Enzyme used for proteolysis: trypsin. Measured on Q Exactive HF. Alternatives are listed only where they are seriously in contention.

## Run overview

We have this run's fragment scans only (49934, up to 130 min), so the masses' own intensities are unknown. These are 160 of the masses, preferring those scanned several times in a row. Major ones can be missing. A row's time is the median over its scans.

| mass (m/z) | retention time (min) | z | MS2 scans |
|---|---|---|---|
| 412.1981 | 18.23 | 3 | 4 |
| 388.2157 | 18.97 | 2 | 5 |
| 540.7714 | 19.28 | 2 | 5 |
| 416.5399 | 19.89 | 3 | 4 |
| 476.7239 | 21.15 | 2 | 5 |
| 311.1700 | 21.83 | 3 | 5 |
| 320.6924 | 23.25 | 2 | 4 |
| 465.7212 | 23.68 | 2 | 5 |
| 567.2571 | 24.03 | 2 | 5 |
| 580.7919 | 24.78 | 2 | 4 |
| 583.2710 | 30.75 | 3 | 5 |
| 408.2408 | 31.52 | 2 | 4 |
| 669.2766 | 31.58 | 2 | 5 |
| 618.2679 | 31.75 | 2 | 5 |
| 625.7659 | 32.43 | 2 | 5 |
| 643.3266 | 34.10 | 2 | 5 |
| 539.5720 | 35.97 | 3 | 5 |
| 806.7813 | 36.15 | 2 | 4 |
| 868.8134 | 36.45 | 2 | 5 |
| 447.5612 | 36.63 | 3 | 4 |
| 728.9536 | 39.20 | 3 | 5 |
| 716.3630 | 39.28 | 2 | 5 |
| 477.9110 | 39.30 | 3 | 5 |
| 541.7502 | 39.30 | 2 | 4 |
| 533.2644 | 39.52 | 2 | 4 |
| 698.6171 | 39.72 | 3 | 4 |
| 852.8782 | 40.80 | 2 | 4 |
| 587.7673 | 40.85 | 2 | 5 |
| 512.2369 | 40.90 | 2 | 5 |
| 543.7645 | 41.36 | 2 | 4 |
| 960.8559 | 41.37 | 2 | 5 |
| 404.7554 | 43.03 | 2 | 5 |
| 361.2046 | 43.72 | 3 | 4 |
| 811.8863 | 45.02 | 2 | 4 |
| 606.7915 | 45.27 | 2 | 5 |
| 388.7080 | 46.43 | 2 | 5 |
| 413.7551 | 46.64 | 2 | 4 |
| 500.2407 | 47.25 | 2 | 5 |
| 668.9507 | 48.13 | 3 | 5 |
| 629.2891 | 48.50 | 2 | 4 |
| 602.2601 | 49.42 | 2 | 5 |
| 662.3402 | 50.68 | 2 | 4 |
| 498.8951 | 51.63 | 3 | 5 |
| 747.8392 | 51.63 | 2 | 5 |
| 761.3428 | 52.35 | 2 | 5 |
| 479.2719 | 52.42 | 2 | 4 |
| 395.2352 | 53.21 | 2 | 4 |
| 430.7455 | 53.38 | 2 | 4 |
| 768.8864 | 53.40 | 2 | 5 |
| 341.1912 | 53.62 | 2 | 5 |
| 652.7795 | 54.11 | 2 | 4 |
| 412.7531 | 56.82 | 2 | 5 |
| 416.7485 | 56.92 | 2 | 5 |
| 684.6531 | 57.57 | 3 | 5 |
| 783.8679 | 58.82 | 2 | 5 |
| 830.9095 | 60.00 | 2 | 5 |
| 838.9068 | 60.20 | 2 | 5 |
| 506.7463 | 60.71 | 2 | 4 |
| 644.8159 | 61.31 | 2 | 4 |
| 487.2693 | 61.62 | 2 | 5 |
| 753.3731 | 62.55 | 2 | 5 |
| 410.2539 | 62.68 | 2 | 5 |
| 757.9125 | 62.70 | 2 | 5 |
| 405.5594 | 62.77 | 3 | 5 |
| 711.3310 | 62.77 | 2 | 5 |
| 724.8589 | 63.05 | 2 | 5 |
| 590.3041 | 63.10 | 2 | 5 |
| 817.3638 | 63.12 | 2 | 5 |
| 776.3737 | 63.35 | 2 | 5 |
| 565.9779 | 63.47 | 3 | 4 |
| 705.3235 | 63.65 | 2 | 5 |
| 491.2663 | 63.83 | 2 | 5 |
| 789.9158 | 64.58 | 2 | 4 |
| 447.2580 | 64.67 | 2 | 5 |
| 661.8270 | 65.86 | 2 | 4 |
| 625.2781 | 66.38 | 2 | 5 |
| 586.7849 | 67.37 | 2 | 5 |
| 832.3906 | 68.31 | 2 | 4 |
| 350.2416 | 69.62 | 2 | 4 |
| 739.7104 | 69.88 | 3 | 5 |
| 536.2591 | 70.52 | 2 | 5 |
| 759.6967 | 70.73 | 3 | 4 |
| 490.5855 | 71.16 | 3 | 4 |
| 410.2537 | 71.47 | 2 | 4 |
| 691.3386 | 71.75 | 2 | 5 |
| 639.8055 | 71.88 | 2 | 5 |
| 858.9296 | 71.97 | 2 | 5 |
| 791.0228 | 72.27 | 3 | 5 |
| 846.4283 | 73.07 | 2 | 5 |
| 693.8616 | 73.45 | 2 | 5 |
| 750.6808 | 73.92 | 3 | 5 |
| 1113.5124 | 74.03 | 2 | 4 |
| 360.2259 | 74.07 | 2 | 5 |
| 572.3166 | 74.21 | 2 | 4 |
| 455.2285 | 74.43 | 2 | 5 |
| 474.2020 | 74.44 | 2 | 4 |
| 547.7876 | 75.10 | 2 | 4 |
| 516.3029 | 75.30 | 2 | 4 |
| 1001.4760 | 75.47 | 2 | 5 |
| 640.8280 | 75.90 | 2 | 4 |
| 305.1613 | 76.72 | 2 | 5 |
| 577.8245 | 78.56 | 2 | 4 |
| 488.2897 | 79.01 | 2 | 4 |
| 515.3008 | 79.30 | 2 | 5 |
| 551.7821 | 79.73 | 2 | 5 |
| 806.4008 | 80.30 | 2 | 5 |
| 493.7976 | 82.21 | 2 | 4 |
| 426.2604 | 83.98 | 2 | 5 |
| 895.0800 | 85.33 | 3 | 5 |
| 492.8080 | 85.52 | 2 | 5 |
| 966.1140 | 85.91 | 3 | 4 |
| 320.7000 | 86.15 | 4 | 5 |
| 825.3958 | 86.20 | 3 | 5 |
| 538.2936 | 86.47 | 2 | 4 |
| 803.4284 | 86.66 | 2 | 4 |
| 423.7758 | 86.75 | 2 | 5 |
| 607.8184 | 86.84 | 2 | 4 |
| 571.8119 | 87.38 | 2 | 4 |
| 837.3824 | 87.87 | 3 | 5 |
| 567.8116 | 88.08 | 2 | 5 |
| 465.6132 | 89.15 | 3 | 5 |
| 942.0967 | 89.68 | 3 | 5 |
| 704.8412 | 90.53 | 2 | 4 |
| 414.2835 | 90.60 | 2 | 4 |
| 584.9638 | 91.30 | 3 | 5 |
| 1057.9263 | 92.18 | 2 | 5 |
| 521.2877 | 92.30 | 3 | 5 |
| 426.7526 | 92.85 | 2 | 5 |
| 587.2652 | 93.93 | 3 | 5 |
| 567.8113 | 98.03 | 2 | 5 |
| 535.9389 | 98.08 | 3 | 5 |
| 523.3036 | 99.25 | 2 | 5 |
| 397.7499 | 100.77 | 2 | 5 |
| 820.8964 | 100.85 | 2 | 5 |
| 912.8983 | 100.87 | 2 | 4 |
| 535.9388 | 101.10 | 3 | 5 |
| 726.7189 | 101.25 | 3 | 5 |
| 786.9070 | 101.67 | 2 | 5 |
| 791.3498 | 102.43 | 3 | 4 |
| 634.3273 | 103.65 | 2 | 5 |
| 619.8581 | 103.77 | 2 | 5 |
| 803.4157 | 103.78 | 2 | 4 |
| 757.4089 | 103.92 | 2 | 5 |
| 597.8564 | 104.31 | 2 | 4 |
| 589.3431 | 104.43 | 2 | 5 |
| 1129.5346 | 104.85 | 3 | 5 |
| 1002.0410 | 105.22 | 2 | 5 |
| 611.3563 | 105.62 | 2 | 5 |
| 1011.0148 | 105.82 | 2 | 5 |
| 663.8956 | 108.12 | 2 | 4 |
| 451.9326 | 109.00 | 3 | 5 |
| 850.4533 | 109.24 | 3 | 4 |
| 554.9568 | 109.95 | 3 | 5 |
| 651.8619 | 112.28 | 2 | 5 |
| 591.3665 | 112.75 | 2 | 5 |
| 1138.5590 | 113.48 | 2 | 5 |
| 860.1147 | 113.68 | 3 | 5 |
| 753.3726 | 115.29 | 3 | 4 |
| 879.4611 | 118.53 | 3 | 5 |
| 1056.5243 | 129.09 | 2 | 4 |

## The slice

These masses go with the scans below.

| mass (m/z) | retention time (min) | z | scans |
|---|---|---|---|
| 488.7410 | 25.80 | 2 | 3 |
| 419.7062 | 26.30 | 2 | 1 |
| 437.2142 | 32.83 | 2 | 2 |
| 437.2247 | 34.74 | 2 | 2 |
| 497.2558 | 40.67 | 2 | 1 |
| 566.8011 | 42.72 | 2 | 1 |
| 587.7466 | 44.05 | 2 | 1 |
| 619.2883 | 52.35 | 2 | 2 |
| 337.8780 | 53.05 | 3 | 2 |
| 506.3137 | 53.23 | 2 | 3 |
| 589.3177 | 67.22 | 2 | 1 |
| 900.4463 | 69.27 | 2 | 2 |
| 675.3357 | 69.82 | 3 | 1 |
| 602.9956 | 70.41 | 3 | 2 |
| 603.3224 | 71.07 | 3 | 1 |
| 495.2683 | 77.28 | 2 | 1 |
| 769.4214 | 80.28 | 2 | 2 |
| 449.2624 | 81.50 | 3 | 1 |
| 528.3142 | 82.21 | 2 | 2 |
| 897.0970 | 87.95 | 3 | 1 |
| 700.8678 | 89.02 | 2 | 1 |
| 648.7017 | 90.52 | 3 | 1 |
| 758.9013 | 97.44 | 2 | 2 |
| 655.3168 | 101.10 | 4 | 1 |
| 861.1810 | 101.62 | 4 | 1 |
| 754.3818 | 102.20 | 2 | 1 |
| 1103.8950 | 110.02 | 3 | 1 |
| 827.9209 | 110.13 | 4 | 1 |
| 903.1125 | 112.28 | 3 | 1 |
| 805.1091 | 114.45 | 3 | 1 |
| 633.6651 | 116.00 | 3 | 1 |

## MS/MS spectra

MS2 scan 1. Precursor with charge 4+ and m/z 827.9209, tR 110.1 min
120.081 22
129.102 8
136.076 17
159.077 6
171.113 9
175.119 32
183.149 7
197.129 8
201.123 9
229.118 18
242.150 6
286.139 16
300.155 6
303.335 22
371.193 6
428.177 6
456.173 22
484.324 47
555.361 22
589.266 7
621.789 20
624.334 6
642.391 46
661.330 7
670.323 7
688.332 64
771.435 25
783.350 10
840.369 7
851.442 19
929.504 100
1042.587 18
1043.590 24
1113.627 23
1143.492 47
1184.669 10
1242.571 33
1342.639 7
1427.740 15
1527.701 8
Suggested sequence: VAAGEMIPGDGEVIEGIAAVN[Deamidated]EAAITGESAPVIR isolated at M+1
Confidence in the match: 50%
Alternatives: VAAGEMIPGDGEVIEGIAAVNEAAITGESAPVIR isolated at M+2 40%
A deamidated peptide is hard to tell from a heavier isotope of the unmodified one.
Ions assigned for the first candidate:
120.081 22 unknown
129.102 8 unknown
136.076 17 unknown
159.077 6 int(TG)
171.113 9 b2
175.119 32 y1
183.149 7 unknown
197.129 8 int(PV)
201.123 9 int(EV-28)
229.118 18 int(EV)
242.150 6 b3
286.139 16 int(GEV)
300.155 6 int(IEG)
303.335 22 unknown
371.193 6 int(EGIA)
428.177 6 unknown
456.173 22 int(PGDGE)
484.324 47 y4
555.361 22 y5
589.266 7 unknown
621.789 20 unknown
624.334 6 unknown
642.391 46 y6
661.330 7 unknown
670.323 7 unknown
688.332 64 unknown
771.435 25 y7
783.350 10 unknown
840.369 7 unknown
851.442 19 unknown
929.504 100 y9
1042.587 18 y10
1043.590 24 y10 M+1
1113.627 23 y11
1143.492 47 unknown
1184.669 10 y12
1242.571 33 unknown
1342.639 7 unknown
1427.740 15 unknown
1527.701 8 unknown

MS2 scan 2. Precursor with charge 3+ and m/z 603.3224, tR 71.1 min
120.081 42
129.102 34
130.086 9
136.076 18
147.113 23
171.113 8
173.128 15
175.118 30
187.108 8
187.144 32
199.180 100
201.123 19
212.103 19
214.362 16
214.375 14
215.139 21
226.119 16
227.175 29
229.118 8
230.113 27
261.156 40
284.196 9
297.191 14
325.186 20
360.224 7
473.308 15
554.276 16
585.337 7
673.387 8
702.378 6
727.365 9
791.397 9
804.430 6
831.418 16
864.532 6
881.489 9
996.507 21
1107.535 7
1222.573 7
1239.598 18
Suggested sequence: ILGATIDQN[Deamidated]AHAELVNK
Confidence in the match: 98%
Ions assigned:
120.081 42 unknown
129.102 34 y1-18
130.086 9 y1-17
136.076 18 unknown
147.113 23 y1
171.113 8 int(LG)
173.128 15 unknown
175.118 30 unknown
187.108 8 unknown
187.144 32 int(TI-28)
199.180 100 a2
201.123 19 int(ID-28)
212.103 19 int(GAT-18)
214.362 16 unknown
214.375 14 unknown
215.139 21 int(TI)
226.119 16 unknown
227.175 29 b2
229.118 8 int(ID)
230.113 27 int(GAT)
261.156 40 y2
284.196 9 b3
297.191 14 unknown
325.186 20 unknown
360.224 7 y3
473.308 15 y4
554.276 16 y10-17(2+)
585.337 7 unknown
673.387 8 y6
702.378 6 unknown
727.365 9 y13(2+)
791.397 9 y15(2+)
804.430 6 unknown
831.418 16 unknown
864.532 6 unknown
881.489 9 y8
996.507 21 y9
1107.535 7 y10-17
1222.573 7 y11-17
1239.598 18 y11

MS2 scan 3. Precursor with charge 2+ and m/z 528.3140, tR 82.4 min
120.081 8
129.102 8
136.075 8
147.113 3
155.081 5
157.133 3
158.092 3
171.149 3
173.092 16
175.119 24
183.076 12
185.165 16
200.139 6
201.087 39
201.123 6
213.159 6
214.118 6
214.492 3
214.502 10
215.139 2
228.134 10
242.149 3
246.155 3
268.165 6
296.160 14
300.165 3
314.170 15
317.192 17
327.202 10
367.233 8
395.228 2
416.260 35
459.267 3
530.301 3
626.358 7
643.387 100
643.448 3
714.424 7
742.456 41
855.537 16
Suggested sequence: EALVNIVAAR
Confidence in the match: 99%
Ions assigned:
120.081 8 unknown
129.102 8 unknown
136.075 8 unknown
147.113 3 unknown
155.081 5 unknown
157.133 3 unknown
158.092 3 y1-17
171.149 3 unknown
173.092 16 a2
175.119 24 y1
183.076 12 b2-18
185.165 16 int(LV-28)
200.139 6 int(NI-28)
201.087 39 b2
201.123 6 unknown
213.159 6 int(LV)
214.118 6 int(VN)
214.492 3 unknown
214.502 10 unknown
215.139 2 unknown
228.134 10 int(NI)
242.149 3 int(VAA)
246.155 3 y2
268.165 6 unknown
296.160 14 b3-18
300.165 3 y3-17
314.170 15 b3
317.192 17 y3
327.202 10 int(LVN)
367.233 8 unknown
395.228 2 b4-18
416.260 35 y4
459.267 3 unknown
530.301 3 unknown
626.358 7 y6-17
643.387 100 y6
643.448 3 unknown
714.424 7 unknown
742.456 41 y7
855.537 16 y8

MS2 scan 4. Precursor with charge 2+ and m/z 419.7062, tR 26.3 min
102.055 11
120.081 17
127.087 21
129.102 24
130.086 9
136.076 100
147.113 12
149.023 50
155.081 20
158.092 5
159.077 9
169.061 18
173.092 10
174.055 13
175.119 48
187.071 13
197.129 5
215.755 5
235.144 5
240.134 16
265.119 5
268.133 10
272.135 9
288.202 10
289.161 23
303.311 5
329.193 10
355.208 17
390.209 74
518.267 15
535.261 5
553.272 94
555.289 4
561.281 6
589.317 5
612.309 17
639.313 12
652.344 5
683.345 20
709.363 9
Suggested sequence: EGVYTNR
Confidence in the match: 99%
Ions assigned:
102.055 11 a1
120.081 17 unknown
127.087 21 unknown
129.102 24 unknown
130.086 9 unknown
136.076 100 imm(Y)
147.113 12 unknown
149.023 50 unknown
155.081 20 unknown
158.092 5 y1-17
159.077 9 a2
169.061 18 b2-18
173.092 10 unknown
174.055 13 unknown
175.119 48 y1
187.071 13 b2
197.129 5 unknown
215.755 5 unknown
235.144 5 unknown
240.134 16 unknown
265.119 5 int(YT)
268.133 10 unknown
272.135 9 y2-17
288.202 10 unknown
289.161 23 y2
303.311 5 unknown
329.193 10 unknown
355.208 17 unknown
390.209 74 y3
518.267 15 unknown
535.261 5 y4-18
553.272 94 y4
555.289 4 unknown
561.281 6 unknown
589.317 5 unknown
612.309 17 unknown
639.313 12 unknown
652.344 5 y5
683.345 20 unknown
709.363 9 y6

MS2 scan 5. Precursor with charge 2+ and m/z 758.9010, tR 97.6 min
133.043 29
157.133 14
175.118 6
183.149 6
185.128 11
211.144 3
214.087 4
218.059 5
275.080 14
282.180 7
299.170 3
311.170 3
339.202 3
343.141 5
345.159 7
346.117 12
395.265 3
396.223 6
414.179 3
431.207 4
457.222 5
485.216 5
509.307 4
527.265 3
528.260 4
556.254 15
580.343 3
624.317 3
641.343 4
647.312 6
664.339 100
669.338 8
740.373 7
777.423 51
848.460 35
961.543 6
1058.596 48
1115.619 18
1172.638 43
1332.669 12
Suggested sequence: ALC[Carbamidomethyl]GGPLALPSGTFR
Confidence in the match: 99%
Ions assigned:
133.043 29 imm(C(cam))
157.133 14 a2
175.118 6 y1
183.149 6 int(PL-28)
185.128 11 b2
211.144 3 int(PL)
214.087 4 unknown
218.059 5 int(C[Carbamidomethyl]G)
275.080 14 int(C[Carbamidomethyl]GG)
282.180 7 int(PLA)
299.170 3 unknown
311.170 3 unknown
339.202 3 int(GPLA)
343.141 5 unknown
345.159 7 b3
346.117 12 unknown
395.265 3 int(PLAL)
396.223 6 unknown
414.179 3 unknown
431.207 4 unknown
457.222 5 unknown
485.216 5 unknown
509.307 4 unknown
527.265 3 unknown
528.260 4 a6
556.254 15 b6
580.343 3 unknown
624.317 3 unknown
641.343 4 a7
647.312 6 y6-17
664.339 100 y6
669.338 8 b7
740.373 7 b8
777.423 51 y7
848.460 35 y8
961.543 6 y9
1058.596 48 y10
1115.619 18 y11
1172.638 43 y12
1332.669 12 y13

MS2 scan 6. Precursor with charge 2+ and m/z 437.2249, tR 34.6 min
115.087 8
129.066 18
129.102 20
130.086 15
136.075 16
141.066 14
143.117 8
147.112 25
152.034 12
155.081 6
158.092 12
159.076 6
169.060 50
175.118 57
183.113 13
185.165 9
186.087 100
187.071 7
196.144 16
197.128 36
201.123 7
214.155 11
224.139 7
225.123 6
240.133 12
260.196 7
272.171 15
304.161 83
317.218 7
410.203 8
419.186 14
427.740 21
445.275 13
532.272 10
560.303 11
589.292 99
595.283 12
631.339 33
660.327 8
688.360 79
Suggested sequence: none found

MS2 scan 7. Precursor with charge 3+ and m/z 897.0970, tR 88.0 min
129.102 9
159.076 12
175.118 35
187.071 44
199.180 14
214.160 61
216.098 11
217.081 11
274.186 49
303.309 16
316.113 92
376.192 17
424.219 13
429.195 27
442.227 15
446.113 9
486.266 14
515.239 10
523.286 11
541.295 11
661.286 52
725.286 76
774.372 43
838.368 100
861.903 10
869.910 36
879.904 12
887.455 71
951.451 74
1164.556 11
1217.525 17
Suggested sequence: unassigned

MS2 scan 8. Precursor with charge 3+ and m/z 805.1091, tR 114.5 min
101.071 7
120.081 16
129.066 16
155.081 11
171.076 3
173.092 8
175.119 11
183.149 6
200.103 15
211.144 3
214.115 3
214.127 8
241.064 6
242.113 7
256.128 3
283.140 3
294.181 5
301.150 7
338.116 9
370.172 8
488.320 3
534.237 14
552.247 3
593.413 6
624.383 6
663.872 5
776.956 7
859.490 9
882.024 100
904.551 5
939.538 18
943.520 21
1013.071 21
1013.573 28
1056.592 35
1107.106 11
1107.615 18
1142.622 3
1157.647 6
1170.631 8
Suggested sequence: GAATSFDPILLRPVDELELTVR isolated at M+1
Confidence in the match: 99%
Ions assigned:
101.071 7 a2
120.081 16 imm(F)
129.066 16 b2
155.081 11 int(AT-18)
171.076 3 unknown
173.092 8 int(AT)
175.119 11 y1
183.149 6 int(PI-28)
200.103 15 b3
211.144 3 int(PI)
214.115 3 unknown
214.127 8 unknown
241.064 6 unknown
242.113 7 unknown
256.128 3 unknown
283.140 3 b4-18
294.181 5 unknown
301.150 7 b4
338.116 9 unknown
370.172 8 b5-18
488.320 3 y4
534.237 14 unknown
552.247 3 unknown
593.413 6 int(PILLR)
624.383 6 unknown
663.872 5 y11(2+)
776.956 7 y13(2+)
859.490 9 y7
882.024 100 y15(2+)
904.551 5 unknown
939.538 18 y16(2+)
943.520 21 unknown
1013.071 21 y17(2+)
1013.573 28 y17(2+) M+1
1056.592 35 y18(2+)
1107.106 11 y19(2+)
1107.615 18 y19(2+) M+1
1142.622 3 y20(2+)
1157.647 6 unknown
1170.631 8 y10

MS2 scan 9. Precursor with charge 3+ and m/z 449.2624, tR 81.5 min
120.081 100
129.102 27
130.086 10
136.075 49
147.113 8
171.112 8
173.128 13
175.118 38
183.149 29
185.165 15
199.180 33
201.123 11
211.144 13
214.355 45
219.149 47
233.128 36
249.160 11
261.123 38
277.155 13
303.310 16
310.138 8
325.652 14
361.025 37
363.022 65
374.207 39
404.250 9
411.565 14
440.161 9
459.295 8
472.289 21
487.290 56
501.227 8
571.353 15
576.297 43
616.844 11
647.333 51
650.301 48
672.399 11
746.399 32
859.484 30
Suggested sequence: LPYILVAGDKEK
Confidence in the match: 99%
Ions assigned:
120.081 100 unknown
129.102 27 y1-18
130.086 10 y1-17
136.075 49 imm(Y)
147.113 8 y1
171.112 8 unknown
173.128 13 unknown
175.118 38 unknown
183.149 29 a2
185.165 15 unknown
199.180 33 unknown
201.123 11 unknown
211.144 13 b2
214.355 45 unknown
219.149 47 unknown
233.128 36 unknown
249.160 11 unknown
261.123 38 unknown
277.155 13 unknown
303.310 16 unknown
310.138 8 unknown
325.652 14 unknown
361.025 37 unknown
363.022 65 unknown
374.207 39 b3
404.250 9 y3
411.565 14 y11(3+)
440.161 9 unknown
459.295 8 a4
472.289 21 unknown
487.290 56 b4
501.227 8 unknown
571.353 15 unknown
576.297 43 y5
616.844 11 y11(2+)
647.333 51 y6
650.301 48 unknown
672.399 11 unknown
746.399 32 y7
859.484 30 y8

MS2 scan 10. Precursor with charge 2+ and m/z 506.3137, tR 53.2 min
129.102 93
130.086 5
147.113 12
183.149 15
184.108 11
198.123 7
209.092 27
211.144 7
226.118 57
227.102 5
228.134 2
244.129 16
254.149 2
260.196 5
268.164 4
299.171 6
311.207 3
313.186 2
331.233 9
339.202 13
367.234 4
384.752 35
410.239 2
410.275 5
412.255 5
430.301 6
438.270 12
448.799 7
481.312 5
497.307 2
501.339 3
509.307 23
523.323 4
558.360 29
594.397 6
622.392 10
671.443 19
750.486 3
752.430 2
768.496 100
Suggested sequence: DKPLGAVALK
Confidence in the match: 99%
Ions assigned:
129.102 93 y1-18
130.086 5 y1-17
147.113 12 y1
183.149 15 int(PL-28)
184.108 11 unknown
198.123 7 unknown
209.092 27 unknown
211.144 7 int(PL)
226.118 57 b2-18
227.102 5 b2-17
228.134 2 int(GAV)
244.129 16 b2
254.149 2 unknown
260.196 5 y2
268.164 4 int(PLG)
299.171 6 int(GAVA)
311.207 3 unknown
313.186 2 a3
331.233 9 y3
339.202 13 int(PLGA)
367.234 4 unknown
384.752 35 y8(2+)
410.239 2 unknown
410.275 5 unknown
412.255 5 unknown
430.301 6 y4
438.270 12 int(PLGAV)
448.799 7 y9(2+)
481.312 5 unknown
497.307 2 p-18(2+)
501.339 3 y5
509.307 23 int(PLGAVA)
523.323 4 unknown
558.360 29 y6
594.397 6 unknown
622.392 10 unknown
671.443 19 y7
750.486 3 unknown
752.430 2 b8
768.496 100 y8

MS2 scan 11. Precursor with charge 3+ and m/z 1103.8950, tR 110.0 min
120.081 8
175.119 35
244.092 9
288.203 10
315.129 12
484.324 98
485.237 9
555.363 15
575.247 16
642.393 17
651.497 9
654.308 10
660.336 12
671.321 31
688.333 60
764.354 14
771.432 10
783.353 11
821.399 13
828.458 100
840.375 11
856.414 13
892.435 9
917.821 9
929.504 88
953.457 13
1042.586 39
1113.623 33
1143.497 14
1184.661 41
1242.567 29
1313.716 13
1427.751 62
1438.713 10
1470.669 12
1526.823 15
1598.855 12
Suggested sequence: VAAGEMIPGDGEVIEGIAAVNEAAITGESAPVIR isolated at M+3
Confidence in the match: 85%
Alternatives: VAAGEMIPGDGEVIEGIAAVN[Deamidated]EAAITGESAPVIR isolated at M+2 5%
A deamidated peptide is hard to tell from a heavier isotope of the unmodified one.
Ions assigned for the first candidate:
120.081 8 unknown
175.119 35 y1
244.092 9 int(NE)
288.203 10 y2
315.129 12 int(NEA)
484.324 98 y4
485.237 9 unknown
555.363 15 y5
575.247 16 unknown
642.393 17 y6
651.497 9 unknown
654.308 10 unknown
660.336 12 unknown
671.321 31 unknown
688.333 60 unknown
764.354 14 unknown
771.432 10 y7
783.353 11 unknown
821.399 13 unknown
828.458 100 y8
840.375 11 unknown
856.414 13 unknown
892.435 9 unknown
917.821 9 unknown
929.504 88 y9
953.457 13 unknown
1042.586 39 y10
1113.623 33 y11
1143.497 14 unknown
1184.661 41 y12
1242.567 29 unknown
1313.716 13 y13
1427.751 62 y14
1438.713 10 unknown
1470.669 12 unknown
1526.823 15 y15
1598.855 12 unknown

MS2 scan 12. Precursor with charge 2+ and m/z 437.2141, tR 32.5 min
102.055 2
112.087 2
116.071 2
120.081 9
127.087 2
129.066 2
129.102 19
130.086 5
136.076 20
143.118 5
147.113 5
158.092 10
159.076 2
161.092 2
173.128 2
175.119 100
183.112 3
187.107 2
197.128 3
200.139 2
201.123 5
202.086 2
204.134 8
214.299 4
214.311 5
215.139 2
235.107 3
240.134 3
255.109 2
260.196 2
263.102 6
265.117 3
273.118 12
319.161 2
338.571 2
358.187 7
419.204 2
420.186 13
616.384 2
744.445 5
Suggested sequence: no peptide assigned

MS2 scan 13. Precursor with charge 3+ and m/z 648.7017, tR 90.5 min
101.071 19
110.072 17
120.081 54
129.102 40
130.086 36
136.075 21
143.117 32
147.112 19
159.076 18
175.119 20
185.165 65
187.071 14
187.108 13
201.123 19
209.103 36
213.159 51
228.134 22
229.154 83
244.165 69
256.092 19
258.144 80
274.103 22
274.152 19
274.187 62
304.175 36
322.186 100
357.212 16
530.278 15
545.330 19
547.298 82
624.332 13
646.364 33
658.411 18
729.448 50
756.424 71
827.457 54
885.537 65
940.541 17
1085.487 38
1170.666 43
Suggested sequence: HAIPQVQN[Deamidated]GLGVAIVTTPK
Confidence in the match: 95%
Ions assigned:
101.071 19 imm(Q)
110.072 17 imm(H)
120.081 54 unknown
129.102 40 y1-18
130.086 36 y1-17
136.075 21 unknown
143.117 32 unknown
147.112 19 y1
159.076 18 unknown
175.119 20 unknown
185.165 65 int(IV-28)
187.071 14 unknown
187.108 13 unknown
201.123 19 int(VT)
209.103 36 b2
213.159 51 int(IV)
228.134 22 int(QV)
229.154 83 unknown
244.165 69 y2
256.092 19 unknown
258.144 80 unknown
274.103 22 unknown
274.152 19 b5(2+)
274.187 62 unknown
304.175 36 b3-18
322.186 100 b3
357.212 16 unknown
530.278 15 b10(2+)
545.330 19 y5
547.298 82 b5
624.332 13 unknown
646.364 33 b6
658.411 18 y6
729.448 50 y7
756.424 71 unknown
827.457 54 unknown
885.537 65 y9
940.541 17 unknown
1085.487 38 unknown
1170.666 43 y12

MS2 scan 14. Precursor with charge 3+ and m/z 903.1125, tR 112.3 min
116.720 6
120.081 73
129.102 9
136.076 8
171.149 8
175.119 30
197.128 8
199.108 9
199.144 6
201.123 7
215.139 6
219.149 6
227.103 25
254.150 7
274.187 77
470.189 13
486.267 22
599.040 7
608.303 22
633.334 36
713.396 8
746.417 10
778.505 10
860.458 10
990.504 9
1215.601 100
Suggested sequence: ASITGEIVM[Oxidation]DNVFVPEENIFPDVR
Confidence in the match: 90%
Ions assigned:
116.720 6 unknown
120.081 73 imm(F)
129.102 9 unknown
136.076 8 unknown
171.149 8 unknown
175.119 30 y1
197.128 8 int(VP)
199.108 9 int(PE-28)
199.144 6 unknown
201.123 7 int(SI)
215.139 6 int(IT)
219.149 6 unknown
227.103 25 int(PE)
254.150 7 b3-18
274.187 77 y2
470.189 13 int(PEEN)
486.267 22 y4
599.040 7 unknown
608.303 22 y10(2+)
633.334 36 y5
713.396 8 unknown
746.417 10 y6
778.505 10 unknown
860.458 10 y7
990.504 9 unknown
1215.601 100 y10

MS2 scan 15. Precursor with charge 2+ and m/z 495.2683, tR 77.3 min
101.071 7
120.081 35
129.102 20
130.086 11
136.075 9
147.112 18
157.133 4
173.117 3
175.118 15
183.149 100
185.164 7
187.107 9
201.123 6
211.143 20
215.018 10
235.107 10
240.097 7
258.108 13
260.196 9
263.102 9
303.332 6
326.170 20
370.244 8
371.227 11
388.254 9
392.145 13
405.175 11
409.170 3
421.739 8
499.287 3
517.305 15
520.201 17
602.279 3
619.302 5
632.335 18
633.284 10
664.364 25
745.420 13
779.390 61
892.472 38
Suggested sequence: PLDFEQIK
Confidence in the match: 99%
Ions assigned:
101.071 7 imm(Q)
120.081 35 imm(F)
129.102 20 y1-18
130.086 11 y1-17
136.075 9 unknown
147.112 18 y1
157.133 4 unknown
173.117 3 unknown
175.118 15 unknown
183.149 100 a2
185.164 7 unknown
187.107 9 unknown
201.123 6 unknown
211.143 20 b2
215.018 10 unknown
235.107 10 int(DF-28)
240.097 7 int(EQ-18)
258.108 13 int(EQ)
260.196 9 y2
263.102 9 int(DF)
303.332 6 unknown
326.170 20 b3
370.244 8 y3-18
371.227 11 y3-17
388.254 9 y3
392.145 13 int(DFE)
405.175 11 int(FEQ)
409.170 3 unknown
421.739 8 unknown
499.287 3 y4-18
517.305 15 unknown
520.201 17 int(DFEQ)
602.279 3 b5
619.302 5 unknown
632.335 18 unknown
633.284 10 unknown
664.364 25 y5
745.420 13 unknown
779.390 61 y6
892.472 38 y7

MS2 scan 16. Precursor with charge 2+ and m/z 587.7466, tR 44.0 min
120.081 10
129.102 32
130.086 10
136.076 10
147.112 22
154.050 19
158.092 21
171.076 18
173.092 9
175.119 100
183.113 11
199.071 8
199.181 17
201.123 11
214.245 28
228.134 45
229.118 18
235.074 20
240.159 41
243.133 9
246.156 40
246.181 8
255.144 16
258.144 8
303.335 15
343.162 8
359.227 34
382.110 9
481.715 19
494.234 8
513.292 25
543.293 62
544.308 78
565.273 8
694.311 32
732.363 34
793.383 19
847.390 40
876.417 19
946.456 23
Suggested sequence: SM[Oxidation]M[Oxidation]VEAGFDR
Confidence in the match: 95%
Ions assigned:
120.081 10 imm(F)
129.102 32 unknown
130.086 10 unknown
136.076 10 unknown
147.112 22 unknown
154.050 19 unknown
158.092 21 y1-17
171.076 18 b2-64
173.092 9 unknown
175.119 100 y1
183.113 11 unknown
199.071 8 unknown
199.181 17 unknown
201.123 11 unknown
214.245 28 unknown
228.134 45 unknown
229.118 18 unknown
235.074 20 b2
240.159 41 unknown
243.133 9 unknown
246.156 40 unknown
246.181 8 unknown
255.144 16 unknown
258.144 8 unknown
303.335 15 unknown
343.162 8 unknown
359.227 34 unknown
382.110 9 b3
481.715 19 unknown
494.234 8 y4
513.292 25 unknown
543.293 62 unknown
544.308 78 unknown
565.273 8 y5
694.311 32 y6
732.363 34 unknown
793.383 19 y7
847.390 40 unknown
876.417 19 y8-64
946.456 23 unknown

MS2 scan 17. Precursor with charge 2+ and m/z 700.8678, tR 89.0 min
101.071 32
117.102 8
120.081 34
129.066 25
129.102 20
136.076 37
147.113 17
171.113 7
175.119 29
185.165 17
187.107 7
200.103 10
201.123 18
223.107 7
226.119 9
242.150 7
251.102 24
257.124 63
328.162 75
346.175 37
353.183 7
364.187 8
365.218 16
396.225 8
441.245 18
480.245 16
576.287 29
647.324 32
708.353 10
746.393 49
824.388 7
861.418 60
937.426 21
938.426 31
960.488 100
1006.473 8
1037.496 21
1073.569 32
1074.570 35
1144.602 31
Suggested sequence: GAQAIVDVASWQR
Confidence in the match: 99%
Ions assigned:
101.071 32 a2
117.102 8 unknown
120.081 34 unknown
129.066 25 b2
129.102 20 unknown
136.076 37 unknown
147.113 17 unknown
171.113 7 int(VA)
175.119 29 y1
185.165 17 unknown
187.107 7 unknown
200.103 10 int(AQ)
201.123 18 unknown
223.107 7 unknown
226.119 9 unknown
242.150 7 unknown
251.102 24 unknown
257.124 63 b3
328.162 75 b4
346.175 37 unknown
353.183 7 unknown
364.187 8 unknown
365.218 16 unknown
396.225 8 unknown
441.245 18 b5
480.245 16 unknown
576.287 29 y4
647.324 32 y5
708.353 10 unknown
746.393 49 y6
824.388 7 unknown
861.418 60 y7
937.426 21 unknown
938.426 31 unknown
960.488 100 y8
1006.473 8 unknown
1037.496 21 unknown
1073.569 32 y9
1074.570 35 y9 M+1
1144.602 31 y10

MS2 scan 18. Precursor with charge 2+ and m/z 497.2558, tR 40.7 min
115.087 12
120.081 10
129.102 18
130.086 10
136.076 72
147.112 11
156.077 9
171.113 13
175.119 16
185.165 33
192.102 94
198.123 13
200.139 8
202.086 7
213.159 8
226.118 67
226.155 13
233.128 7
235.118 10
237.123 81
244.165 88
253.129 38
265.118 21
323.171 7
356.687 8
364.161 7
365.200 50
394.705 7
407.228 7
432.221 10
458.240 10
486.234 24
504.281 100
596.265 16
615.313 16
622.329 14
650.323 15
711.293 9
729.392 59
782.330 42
Suggested sequence: YTPQPYPK
Confidence in the match: 99%
Ions assigned:
115.087 12 unknown
120.081 10 unknown
129.102 18 y1-18
130.086 10 y1-17
136.076 72 imm(Y)
147.112 11 y1
156.077 9 unknown
171.113 13 unknown
175.119 16 unknown
185.165 33 unknown
192.102 94 unknown
198.123 13 int(PQ-28)
200.139 8 unknown
202.086 7 unknown
213.159 8 unknown
226.118 67 int(PQ)
226.155 13 y2-18
233.128 7 unknown
235.118 10 unknown
237.123 81 a2
244.165 88 y2
253.129 38 unknown
265.118 21 b2
323.171 7 int(PQP)
356.687 8 y6-17(2+)
364.161 7 unknown
365.200 50 y6(2+)
394.705 7 unknown
407.228 7 y3
432.221 10 unknown
458.240 10 unknown
486.234 24 int(PQPY)
504.281 100 y4
596.265 16 unknown
615.313 16 y5-17
622.329 14 unknown
650.323 15 unknown
711.293 9 unknown
729.392 59 y6
782.330 42 unknown

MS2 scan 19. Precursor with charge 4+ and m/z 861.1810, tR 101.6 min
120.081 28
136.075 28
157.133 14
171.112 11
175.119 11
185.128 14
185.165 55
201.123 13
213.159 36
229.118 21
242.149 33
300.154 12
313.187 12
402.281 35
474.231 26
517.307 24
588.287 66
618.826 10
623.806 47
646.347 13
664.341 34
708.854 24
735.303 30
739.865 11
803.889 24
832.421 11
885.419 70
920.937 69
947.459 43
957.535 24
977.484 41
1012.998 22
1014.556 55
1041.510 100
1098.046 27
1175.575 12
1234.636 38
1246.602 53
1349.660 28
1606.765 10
Suggested sequence: LVAEHNPADLDALGALAYEQDGYGPTLEDVRK isolated at M+1
Confidence in the match: 99%
Ions assigned:
120.081 28 unknown
136.075 28 imm(Y)
157.133 14 int(AL-28)
171.112 11 int(VA)
175.119 11 unknown
185.128 14 int(AL)
185.165 55 a2
201.123 13 int(DL-28)
213.159 36 b2
229.118 21 int(DL)
242.149 33 int(ALG)
300.154 12 int(VAE)
313.187 12 int(ALGA)
402.281 35 y3
474.231 26 b9(2+)
517.307 24 y4
588.287 66 b11(2+)
618.826 10 unknown
623.806 47 b12(2+)
646.347 13 y5
664.341 34 b6
708.854 24 b14(2+)
735.303 30 unknown
739.865 11 unknown
803.889 24 y14(2+)
832.421 11 b8
885.419 70 y15(2+)
920.937 69 y16(2+)
947.459 43 b9
957.535 24 y8
977.484 41 y17(2+)
1012.998 22 y18(2+)
1014.556 55 y9
1041.510 100 y19(2+)
1098.046 27 y20(2+)
1175.575 12 b11
1234.636 38 y11
1246.602 53 b12
1349.660 28 y12
1606.765 10 y14

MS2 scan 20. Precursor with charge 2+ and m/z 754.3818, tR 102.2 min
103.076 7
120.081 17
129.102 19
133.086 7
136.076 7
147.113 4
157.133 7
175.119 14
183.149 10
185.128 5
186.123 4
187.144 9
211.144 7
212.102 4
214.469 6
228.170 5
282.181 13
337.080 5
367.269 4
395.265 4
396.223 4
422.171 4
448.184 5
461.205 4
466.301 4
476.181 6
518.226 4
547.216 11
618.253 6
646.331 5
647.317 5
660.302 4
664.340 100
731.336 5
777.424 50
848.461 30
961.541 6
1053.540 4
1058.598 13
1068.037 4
Against scan 5, this peptide measures about 9.04 Da lighter. The peaks in common include that scan's b2, y1, y6, y7, y8, y9 and y10. Shifted by that mass: that scan's b6 to 547.216, b7 to 660.302, b8 to 731.336.
Suggested sequence: ALC[Trioxidation]GGPLALPSGTFR
Confidence in the match: 85%
Ions assigned:
103.076 7 unknown
120.081 17 imm(F)
129.102 19 unknown
133.086 7 unknown
136.076 7 unknown
147.113 4 unknown
157.133 7 a2
175.119 14 y1
183.149 10 int(PL-28)
185.128 5 b2
186.123 4 unknown
187.144 9 unknown
211.144 7 int(PL)
212.102 4 int(GGP)
214.469 6 unknown
228.170 5 unknown
282.181 13 int(PLA)
337.080 5 unknown
367.269 4 unknown
395.265 4 int(PLAL)
396.223 4 unknown
422.171 4 unknown
448.184 5 unknown
461.205 4 unknown
466.301 4 unknown
476.181 6 unknown
518.226 4 unknown
547.216 11 b6
618.253 6 unknown
646.331 5 y6-18
647.317 5 y6-17
660.302 4 b7
664.340 100 y6
731.336 5 b8
777.424 50 y7
848.461 30 y8
961.541 6 y9
1053.540 4 unknown
1058.598 13 y10
1068.037 4 unknown

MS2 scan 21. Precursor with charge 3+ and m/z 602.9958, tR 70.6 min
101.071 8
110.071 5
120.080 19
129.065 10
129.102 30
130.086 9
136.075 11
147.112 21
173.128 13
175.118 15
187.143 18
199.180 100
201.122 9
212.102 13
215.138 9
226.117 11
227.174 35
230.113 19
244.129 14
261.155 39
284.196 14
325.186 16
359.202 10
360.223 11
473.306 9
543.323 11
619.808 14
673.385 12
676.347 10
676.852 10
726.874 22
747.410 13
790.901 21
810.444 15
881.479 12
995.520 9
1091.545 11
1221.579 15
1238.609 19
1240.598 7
Relative to scan 2, this peptide measures about 0.98 Da lighter. Shared peaks include scan 2's b2, b3, y1, y2, y3, y4, y6 and y8. Shifted by that mass, divided by the ion's charge: that scan's y9 to 995.520, y11 to 1238.609, y13(2+) to 726.874, y15(2+) to 790.901.
Suggested sequence: ILGATIDQNAHAELVNK
Confidence in the match: 99%
Ions assigned:
101.071 8 imm(Q)
110.071 5 imm(H)
120.080 19 unknown
129.065 10 int(GA)
129.102 30 y1-18
130.086 9 y1-17
136.075 11 unknown
147.112 21 y1
173.128 13 unknown
175.118 15 unknown
187.143 18 int(TI-28)
199.180 100 a2
201.122 9 unknown
212.102 13 int(GAT-18)
215.138 9 int(TI)
226.117 11 unknown
227.174 35 b2
230.113 19 int(GAT)
244.129 14 y2-17
261.155 39 y2
284.196 14 b3
325.186 16 unknown
359.202 10 unknown
360.223 11 y3
473.306 9 y4
543.323 11 unknown
619.808 14 y11(2+)
673.385 12 y6
676.347 10 y12(2+)
676.852 10 y12(2+) M+1
726.874 22 y13(2+)
747.410 13 unknown
790.901 21 y15(2+)
810.444 15 y7
881.479 12 y8
995.520 9 y9
1091.545 11 unknown
1221.579 15 y11-17
1238.609 19 y11
1240.598 7 unknown

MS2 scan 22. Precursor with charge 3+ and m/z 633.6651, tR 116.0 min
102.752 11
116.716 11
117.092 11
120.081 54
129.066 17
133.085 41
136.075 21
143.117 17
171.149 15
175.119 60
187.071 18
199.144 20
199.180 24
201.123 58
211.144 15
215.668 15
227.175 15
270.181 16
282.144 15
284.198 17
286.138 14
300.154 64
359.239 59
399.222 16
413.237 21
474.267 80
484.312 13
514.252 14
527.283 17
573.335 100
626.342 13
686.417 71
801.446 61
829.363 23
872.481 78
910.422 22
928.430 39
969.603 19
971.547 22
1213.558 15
Suggested sequence: GAGSEPTASAVVADLVDIAR
Confidence in the match: 99%
Ions assigned:
102.752 11 unknown
116.716 11 unknown
117.092 11 unknown
120.081 54 unknown
129.066 17 b2
133.085 41 unknown
136.075 21 unknown
143.117 17 unknown
171.149 15 int(VV-28)
175.119 60 y1
187.071 18 int(AD)
199.144 20 int(VV)
199.180 24 unknown
201.123 58 unknown
211.144 15 unknown
215.668 15 unknown
227.175 15 unknown
270.181 16 int(AVV)
282.144 15 unknown
284.198 17 unknown
286.138 14 int(VAD)
300.154 64 int(ADL)
359.239 59 y3
399.222 16 int(VADL)
413.237 21 unknown
474.267 80 y4
484.312 13 unknown
514.252 14 unknown
527.283 17 int(PTASAV)
573.335 100 y5
626.342 13 unknown
686.417 71 y6
801.446 61 y7
829.363 23 b10
872.481 78 y8
910.422 22 b11-18
928.430 39 b11
969.603 19 unknown
971.547 22 y9
1213.558 15 b14

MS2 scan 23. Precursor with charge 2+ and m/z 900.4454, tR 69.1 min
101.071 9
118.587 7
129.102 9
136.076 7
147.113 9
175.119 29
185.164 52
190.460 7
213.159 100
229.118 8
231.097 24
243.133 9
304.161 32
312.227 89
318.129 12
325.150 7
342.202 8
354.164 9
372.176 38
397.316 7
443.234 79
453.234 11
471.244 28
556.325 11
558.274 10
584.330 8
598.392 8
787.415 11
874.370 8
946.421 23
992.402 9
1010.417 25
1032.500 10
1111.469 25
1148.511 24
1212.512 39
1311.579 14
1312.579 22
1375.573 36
Suggested sequence: IVVIYTTGSQATM[Oxidation]DER
Confidence in the match: 99%
Ions assigned:
101.071 9 imm(Q)
118.587 7 unknown
129.102 9 unknown
136.076 7 imm(Y)
147.113 9 unknown
175.119 29 y1
185.164 52 a2
190.460 7 unknown
213.159 100 b2
229.118 8 unknown
231.097 24 unknown
243.133 9 unknown
304.161 32 y2
312.227 89 b3
318.129 12 unknown
325.150 7 unknown
342.202 8 unknown
354.164 9 unknown
372.176 38 unknown
397.316 7 unknown
443.234 79 unknown
453.234 11 unknown
471.244 28 unknown
556.325 11 unknown
558.274 10 unknown
584.330 8 unknown
598.392 8 unknown
787.415 11 unknown
874.370 8 unknown
946.421 23 y9-64
992.402 9 y9-18
1010.417 25 y9
1032.500 10 unknown
1111.469 25 y10
1148.511 24 y11-64
1212.512 39 y11
1311.579 14 y12-64
1312.579 22 y12-64 M+1
1375.573 36 y12

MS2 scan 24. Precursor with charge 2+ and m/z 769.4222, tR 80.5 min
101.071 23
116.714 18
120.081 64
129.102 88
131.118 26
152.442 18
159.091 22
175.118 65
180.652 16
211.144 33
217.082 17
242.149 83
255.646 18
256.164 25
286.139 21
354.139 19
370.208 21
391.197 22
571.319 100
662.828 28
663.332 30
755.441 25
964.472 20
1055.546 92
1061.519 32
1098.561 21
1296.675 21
Suggested sequence: LQQLGGGEAIPLEGR
Confidence in the match: 90%
Ions assigned:
101.071 23 imm(Q)
116.714 18 unknown
120.081 64 unknown
129.102 88 unknown
131.118 26 unknown
152.442 18 unknown
159.091 22 unknown
175.118 65 y1
180.652 16 unknown
211.144 33 int(IP)
217.082 17 unknown
242.149 83 b2
255.646 18 unknown
256.164 25 unknown
286.139 21 unknown
354.139 19 unknown
370.208 21 b3
391.197 22 unknown
571.319 100 y5
662.828 28 unknown
663.332 30 unknown
755.441 25 y7
964.472 20 unknown
1055.546 92 y11
1061.519 32 unknown
1098.561 21 unknown
1296.675 21 unknown

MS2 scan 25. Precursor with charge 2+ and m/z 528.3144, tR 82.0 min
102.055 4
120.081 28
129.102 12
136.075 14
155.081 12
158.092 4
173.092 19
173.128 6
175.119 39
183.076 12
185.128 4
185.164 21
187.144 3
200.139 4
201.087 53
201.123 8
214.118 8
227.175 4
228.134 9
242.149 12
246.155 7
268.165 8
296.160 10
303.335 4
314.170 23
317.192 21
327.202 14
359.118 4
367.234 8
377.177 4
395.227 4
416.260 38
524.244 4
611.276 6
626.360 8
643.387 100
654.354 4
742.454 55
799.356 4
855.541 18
Same precursor as scan 3 and at about the same time. Shared peaks include that scan's b3, y1, y2, y3, y4, y6, y7 and y8.
Suggested sequence: EALVNIVAAR
Confidence in the match: 99%
Ions assigned:
102.055 4 a1
120.081 28 unknown
129.102 12 unknown
136.075 14 unknown
155.081 12 unknown
158.092 4 y1-17
173.092 19 a2
173.128 6 unknown
175.119 39 y1
183.076 12 b2-18
185.128 4 int(AL)
185.164 21 unknown
187.144 3 unknown
200.139 4 int(NI-28)
201.087 53 b2
201.123 8 unknown
214.118 8 int(VN)
227.175 4 unknown
228.134 9 int(NI)
242.149 12 int(VAA)
246.155 7 y2
268.165 8 unknown
296.160 10 b3-18
303.335 4 unknown
314.170 23 b3
317.192 21 y3
327.202 14 int(LVN)
359.118 4 unknown
367.234 8 unknown
377.177 4 unknown
395.227 4 b4-18
416.260 38 y4
524.244 4 unknown
611.276 6 unknown
626.360 8 y6-17
643.387 100 y6
654.354 4 unknown
742.454 55 y7
799.356 4 unknown
855.541 18 y8

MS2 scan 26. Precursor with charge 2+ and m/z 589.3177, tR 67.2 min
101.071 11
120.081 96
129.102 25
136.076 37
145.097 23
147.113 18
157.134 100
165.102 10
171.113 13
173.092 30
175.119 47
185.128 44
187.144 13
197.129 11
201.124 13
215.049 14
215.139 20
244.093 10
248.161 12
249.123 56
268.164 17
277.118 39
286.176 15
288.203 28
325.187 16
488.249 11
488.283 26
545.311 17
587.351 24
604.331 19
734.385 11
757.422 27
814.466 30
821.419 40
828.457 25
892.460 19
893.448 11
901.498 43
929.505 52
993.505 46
Suggested sequence: AITASM[Oxidation]VAELR
Confidence in the match: 99%
Ions assigned:
101.071 11 unknown
120.081 96 unknown
129.102 25 unknown
136.076 37 unknown
145.097 23 unknown
147.113 18 unknown
157.134 100 a2
165.102 10 unknown
171.113 13 unknown
173.092 30 unknown
175.119 47 y1
185.128 44 b2
187.144 13 unknown
197.129 11 unknown
201.124 13 unknown
215.049 14 unknown
215.139 20 unknown
244.093 10 unknown
248.161 12 unknown
249.123 56 unknown
268.164 17 b3-18
277.118 39 unknown
286.176 15 b3
288.203 28 y2
325.187 16 unknown
488.249 11 y9-18(2+)
488.283 26 y4
545.311 17 unknown
587.351 24 y5
604.331 19 unknown
734.385 11 y6
757.422 27 y7-64
814.466 30 unknown
821.419 40 y7
828.457 25 y8-64
892.460 19 y8
893.448 11 unknown
901.498 43 unknown
929.505 52 y9-64
993.505 46 y9

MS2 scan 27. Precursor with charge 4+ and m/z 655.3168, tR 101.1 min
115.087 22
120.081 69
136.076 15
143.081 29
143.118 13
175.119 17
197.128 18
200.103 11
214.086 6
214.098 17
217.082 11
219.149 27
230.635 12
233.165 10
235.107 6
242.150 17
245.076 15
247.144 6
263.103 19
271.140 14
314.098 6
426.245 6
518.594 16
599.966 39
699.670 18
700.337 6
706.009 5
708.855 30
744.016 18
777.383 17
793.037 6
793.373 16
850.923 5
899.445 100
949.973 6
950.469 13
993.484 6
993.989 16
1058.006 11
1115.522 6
Suggested sequence: AAVFDESTPFHATLEELANDRER
Confidence in the match: 99%
Ions assigned:
115.087 22 a2
120.081 69 imm(F)
136.076 15 unknown
143.081 29 b2
143.118 13 unknown
175.119 17 y1
197.128 18 unknown
200.103 11 unknown
214.086 6 unknown
214.098 17 unknown
217.082 11 int(ES)
219.149 27 int(VF-28)
230.635 12 y3(2+)
233.165 10 unknown
235.107 6 int(FD-28)
242.150 17 b3
245.076 15 int(DE)
247.144 6 int(VF)
263.103 19 int(FD)
271.140 14 unknown
314.098 6 unknown
426.245 6 unknown
518.594 16 y13(3+)
599.966 39 y15(3+)
699.670 18 unknown
700.337 6 y12-17(2+)
706.009 5 unknown
708.855 30 y12(2+)
744.016 18 y19(3+)
777.383 17 y13(2+)
793.037 6 y20(3+)
793.373 16 y20(3+) M+1
850.923 5 y14(2+)
899.445 100 y15(2+)
949.973 6 y16(2+)
950.469 13 y16(2+) M+1
993.484 6 y17(2+)
993.989 16 unknown
1058.006 11 y18(2+)
1115.522 6 y19(2+)

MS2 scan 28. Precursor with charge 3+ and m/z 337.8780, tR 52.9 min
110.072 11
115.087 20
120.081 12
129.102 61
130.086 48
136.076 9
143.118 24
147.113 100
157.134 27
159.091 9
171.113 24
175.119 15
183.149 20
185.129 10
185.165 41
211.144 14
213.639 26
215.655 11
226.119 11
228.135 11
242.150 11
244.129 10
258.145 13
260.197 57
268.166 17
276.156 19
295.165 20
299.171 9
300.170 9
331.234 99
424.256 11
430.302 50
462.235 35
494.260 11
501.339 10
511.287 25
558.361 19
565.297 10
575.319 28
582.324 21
Same neutral mass as scan 10, in a different charge state and at about the same time. The peaks in common include that scan's b2, y1, y2, y3, y4, y5 and y6.
Suggested sequence: DKPLGAVALK
Confidence in the match: 99%
Ions assigned:
110.072 11 unknown
115.087 20 unknown
120.081 12 unknown
129.102 61 y1-18
130.086 48 y1-17
136.076 9 unknown
143.118 24 int(LG-28)
147.113 100 y1
157.134 27 int(AL-28)
159.091 9 unknown
171.113 24 int(LG)
175.119 15 unknown
183.149 20 int(PL-28)
185.129 10 int(AL)
185.165 41 unknown
211.144 14 int(PL)
213.639 26 unknown
215.655 11 y4(2+)
226.119 11 b2-18
228.135 11 int(GAV)
242.150 11 int(LGA)
244.129 10 b2
258.145 13 unknown
260.197 57 y2
268.166 17 int(PLG)
276.156 19 unknown
295.165 20 unknown
299.171 9 int(GAVA)
300.170 9 unknown
331.234 99 y3
424.256 11 b9-18(2+)
430.302 50 y4
462.235 35 unknown
494.260 11 b5-17
501.339 10 y5
511.287 25 b5
558.361 19 y6
565.297 10 b6-17
575.319 28 unknown
582.324 21 b6

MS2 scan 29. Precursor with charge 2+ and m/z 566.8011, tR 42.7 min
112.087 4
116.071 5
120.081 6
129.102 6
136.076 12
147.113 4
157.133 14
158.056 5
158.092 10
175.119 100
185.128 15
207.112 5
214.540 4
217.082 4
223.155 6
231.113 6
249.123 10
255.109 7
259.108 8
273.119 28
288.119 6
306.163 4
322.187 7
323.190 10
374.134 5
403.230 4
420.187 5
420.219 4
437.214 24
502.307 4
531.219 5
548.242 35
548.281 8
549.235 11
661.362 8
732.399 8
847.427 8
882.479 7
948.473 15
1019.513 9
Suggested sequence: IATDAIQSASR
Confidence in the match: 99%
Ions assigned:
112.087 4 imm(R-17)
116.071 5 unknown
120.081 6 unknown
129.102 6 unknown
136.076 12 unknown
147.113 4 unknown
157.133 14 a2
158.056 5 unknown
158.092 10 y1-17
175.119 100 y1
185.128 15 b2
207.112 5 unknown
214.540 4 unknown
217.082 4 int(TD)
223.155 6 unknown
231.113 6 unknown
249.123 10 unknown
255.109 7 unknown
259.108 8 unknown
273.119 28 unknown
288.119 6 int(ATD)
306.163 4 unknown
322.187 7 unknown
323.190 10 unknown
374.134 5 unknown
403.230 4 unknown
420.187 5 unknown
420.219 4 y4
437.214 24 unknown
502.307 4 unknown
531.219 5 unknown
548.242 35 unknown
548.281 8 y5
549.235 11 unknown
661.362 8 y6
732.399 8 y7
847.427 8 y8
882.479 7 unknown
948.473 15 y9
1019.513 9 y10

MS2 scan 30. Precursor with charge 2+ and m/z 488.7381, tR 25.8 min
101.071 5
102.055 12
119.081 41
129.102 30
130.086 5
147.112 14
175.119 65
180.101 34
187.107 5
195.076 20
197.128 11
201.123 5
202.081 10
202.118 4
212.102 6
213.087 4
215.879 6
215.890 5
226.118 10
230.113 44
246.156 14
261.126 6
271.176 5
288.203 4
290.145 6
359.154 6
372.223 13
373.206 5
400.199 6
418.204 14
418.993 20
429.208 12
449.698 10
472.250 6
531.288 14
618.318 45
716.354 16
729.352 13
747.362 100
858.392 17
Suggested sequence: TQESLQDR
Confidence in the match: 99%
Ions assigned:
101.071 5 imm(Q)
102.055 12 imm(E)
119.081 41 unknown
129.102 30 unknown
130.086 5 unknown
147.112 14 unknown
175.119 65 y1
180.101 34 unknown
187.107 5 unknown
195.076 20 unknown
197.128 11 unknown
201.123 5 int(SL)
202.081 10 unknown
202.118 4 a2
212.102 6 b2-18
213.087 4 b2-17
215.879 6 unknown
215.890 5 unknown
226.118 10 unknown
230.113 44 b2
246.156 14 unknown
261.126 6 unknown
271.176 5 unknown
288.203 4 unknown
290.145 6 y2
359.154 6 b3
372.223 13 unknown
373.206 5 unknown
400.199 6 unknown
418.204 14 y3
418.993 20 unknown
429.208 12 y7-18(2+)
449.698 10 unknown
472.250 6 unknown
531.288 14 y4
618.318 45 y5
716.354 16 unknown
729.352 13 y6-18
747.362 100 y6
858.392 17 y7-17

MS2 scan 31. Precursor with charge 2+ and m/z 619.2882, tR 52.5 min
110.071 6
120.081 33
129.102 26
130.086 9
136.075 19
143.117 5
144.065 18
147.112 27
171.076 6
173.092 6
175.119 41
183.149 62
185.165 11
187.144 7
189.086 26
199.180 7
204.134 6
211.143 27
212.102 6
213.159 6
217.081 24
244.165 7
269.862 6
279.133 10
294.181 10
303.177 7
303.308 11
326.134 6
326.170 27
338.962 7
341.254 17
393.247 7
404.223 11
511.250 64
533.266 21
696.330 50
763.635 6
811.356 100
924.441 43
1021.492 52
Suggested sequence: DTPLDYETQR
Confidence in the match: 99%
Ions assigned:
110.071 6 unknown
120.081 33 unknown
129.102 26 unknown
130.086 9 unknown
136.075 19 imm(Y)
143.117 5 unknown
144.065 18 unknown
147.112 27 unknown
171.076 6 unknown
173.092 6 unknown
175.119 41 y1
183.149 62 int(PL-28)
185.165 11 unknown
187.144 7 unknown
189.086 26 a2
199.180 7 unknown
204.134 6 unknown
211.143 27 int(PL)
212.102 6 unknown
213.159 6 unknown
217.081 24 b2
244.165 7 unknown
269.862 6 unknown
279.133 10 unknown
294.181 10 unknown
303.177 7 y2
303.308 11 unknown
326.134 6 unknown
326.170 27 int(PLD)
338.962 7 unknown
341.254 17 unknown
393.247 7 unknown
404.223 11 y3
511.250 64 y8(2+)
533.266 21 y4
696.330 50 y5
763.635 6 unknown
811.356 100 y6
924.441 43 y7
1021.492 52 y8

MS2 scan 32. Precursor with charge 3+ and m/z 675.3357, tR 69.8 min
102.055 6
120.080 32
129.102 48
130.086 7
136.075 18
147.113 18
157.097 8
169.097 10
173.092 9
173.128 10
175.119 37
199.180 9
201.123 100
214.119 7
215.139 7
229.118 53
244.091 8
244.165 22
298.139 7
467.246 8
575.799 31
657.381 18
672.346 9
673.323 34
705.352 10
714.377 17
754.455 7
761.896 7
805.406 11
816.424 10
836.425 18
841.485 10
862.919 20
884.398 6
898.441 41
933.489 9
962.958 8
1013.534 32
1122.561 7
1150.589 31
Suggested sequence: VEADSIC[Carbamidomethyl]VHGDSPGAVAIAR
Confidence in the match: 99%
Ions assigned:
102.055 6 imm(E)
120.080 32 unknown
129.102 48 unknown
130.086 7 unknown
136.075 18 unknown
147.113 18 unknown
157.097 8 unknown
169.097 10 unknown
173.092 9 unknown
173.128 10 unknown
175.119 37 y1
199.180 9 unknown
201.123 100 a2
214.119 7 unknown
215.139 7 unknown
229.118 53 b2
244.091 8 unknown
244.165 22 unknown
298.139 7 unknown
467.246 8 unknown
575.799 31 y12(2+)
657.381 18 unknown
672.346 9 unknown
673.323 34 unknown
705.352 10 y14(2+)
714.377 17 unknown
754.455 7 y8
761.896 7 y15(2+)
805.406 11 y16(2+)
816.424 10 unknown
836.425 18 unknown
841.485 10 y9
862.919 20 y17(2+)
884.398 6 unknown
898.441 41 y18(2+)
933.489 9 unknown
962.958 8 y19(2+)
1013.534 32 y11
1122.561 7 unknown
1150.589 31 y12

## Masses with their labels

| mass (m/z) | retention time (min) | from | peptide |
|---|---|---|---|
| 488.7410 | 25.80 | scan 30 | TQESLQDR |
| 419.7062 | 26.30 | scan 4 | EGVYTNR |
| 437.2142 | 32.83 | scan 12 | unknown |
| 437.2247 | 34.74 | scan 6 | unknown |
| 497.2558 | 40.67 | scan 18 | YTPQPYPK |
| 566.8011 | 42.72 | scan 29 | IATDAIQSASR |
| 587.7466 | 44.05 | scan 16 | SM[Oxidation]M[Oxidation]VEAGFDR |
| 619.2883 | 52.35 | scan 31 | DTPLDYETQR |
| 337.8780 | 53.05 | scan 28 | DKPLGAVALK |
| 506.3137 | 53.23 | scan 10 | DKPLGAVALK |
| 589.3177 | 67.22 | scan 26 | AITASM[Oxidation]VAELR |
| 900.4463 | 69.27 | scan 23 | IVVIYTTGSQATM[Oxidation]DER |
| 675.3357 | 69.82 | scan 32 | VEADSIC[Carbamidomethyl]VHGDSPGAVAIAR |
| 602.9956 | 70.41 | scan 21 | ILGATIDQNAHAELVNK |
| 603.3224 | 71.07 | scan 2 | ILGATIDQN[Deamidated]AHAELVNK |
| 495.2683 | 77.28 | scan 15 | PLDFEQIK |
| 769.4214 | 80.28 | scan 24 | LQQLGGGEAIPLEGR |
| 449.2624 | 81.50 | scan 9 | LPYILVAGDKEK |
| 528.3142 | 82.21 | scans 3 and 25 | EALVNIVAAR |
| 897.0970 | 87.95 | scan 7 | unknown |
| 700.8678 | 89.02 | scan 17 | GAQAIVDVASWQR |
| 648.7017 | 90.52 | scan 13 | HAIPQVQN[Deamidated]GLGVAIVTTPK |
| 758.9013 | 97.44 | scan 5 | ALC[Carbamidomethyl]GGPLALPSGTFR |
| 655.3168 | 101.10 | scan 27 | AAVFDESTPFHATLEELANDRER |
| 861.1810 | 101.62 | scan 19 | LVAEHNPADLDALGALAYEQDGYGPTLEDVRK isolated at M+1 |
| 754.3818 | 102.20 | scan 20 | ALC[Trioxidation]GGPLALPSGTFR |
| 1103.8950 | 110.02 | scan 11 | VAAGEMIPGDGEVIEGIAAVNEAAITGESAPVIR isolated at M+3 |
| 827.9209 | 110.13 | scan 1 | VAAGEMIPGDGEVIEGIAAVN[Deamidated]EAAITGESAPVIR isolated at M+1 (uncertain) |
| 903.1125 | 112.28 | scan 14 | ASITGEIVM[Oxidation]DNVFVPEENIFPDVR |
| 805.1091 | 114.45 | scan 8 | GAATSFDPILLRPVDELELTVR isolated at M+1 |
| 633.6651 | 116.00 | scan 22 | GAGSEPTASAVVADLVDIAR |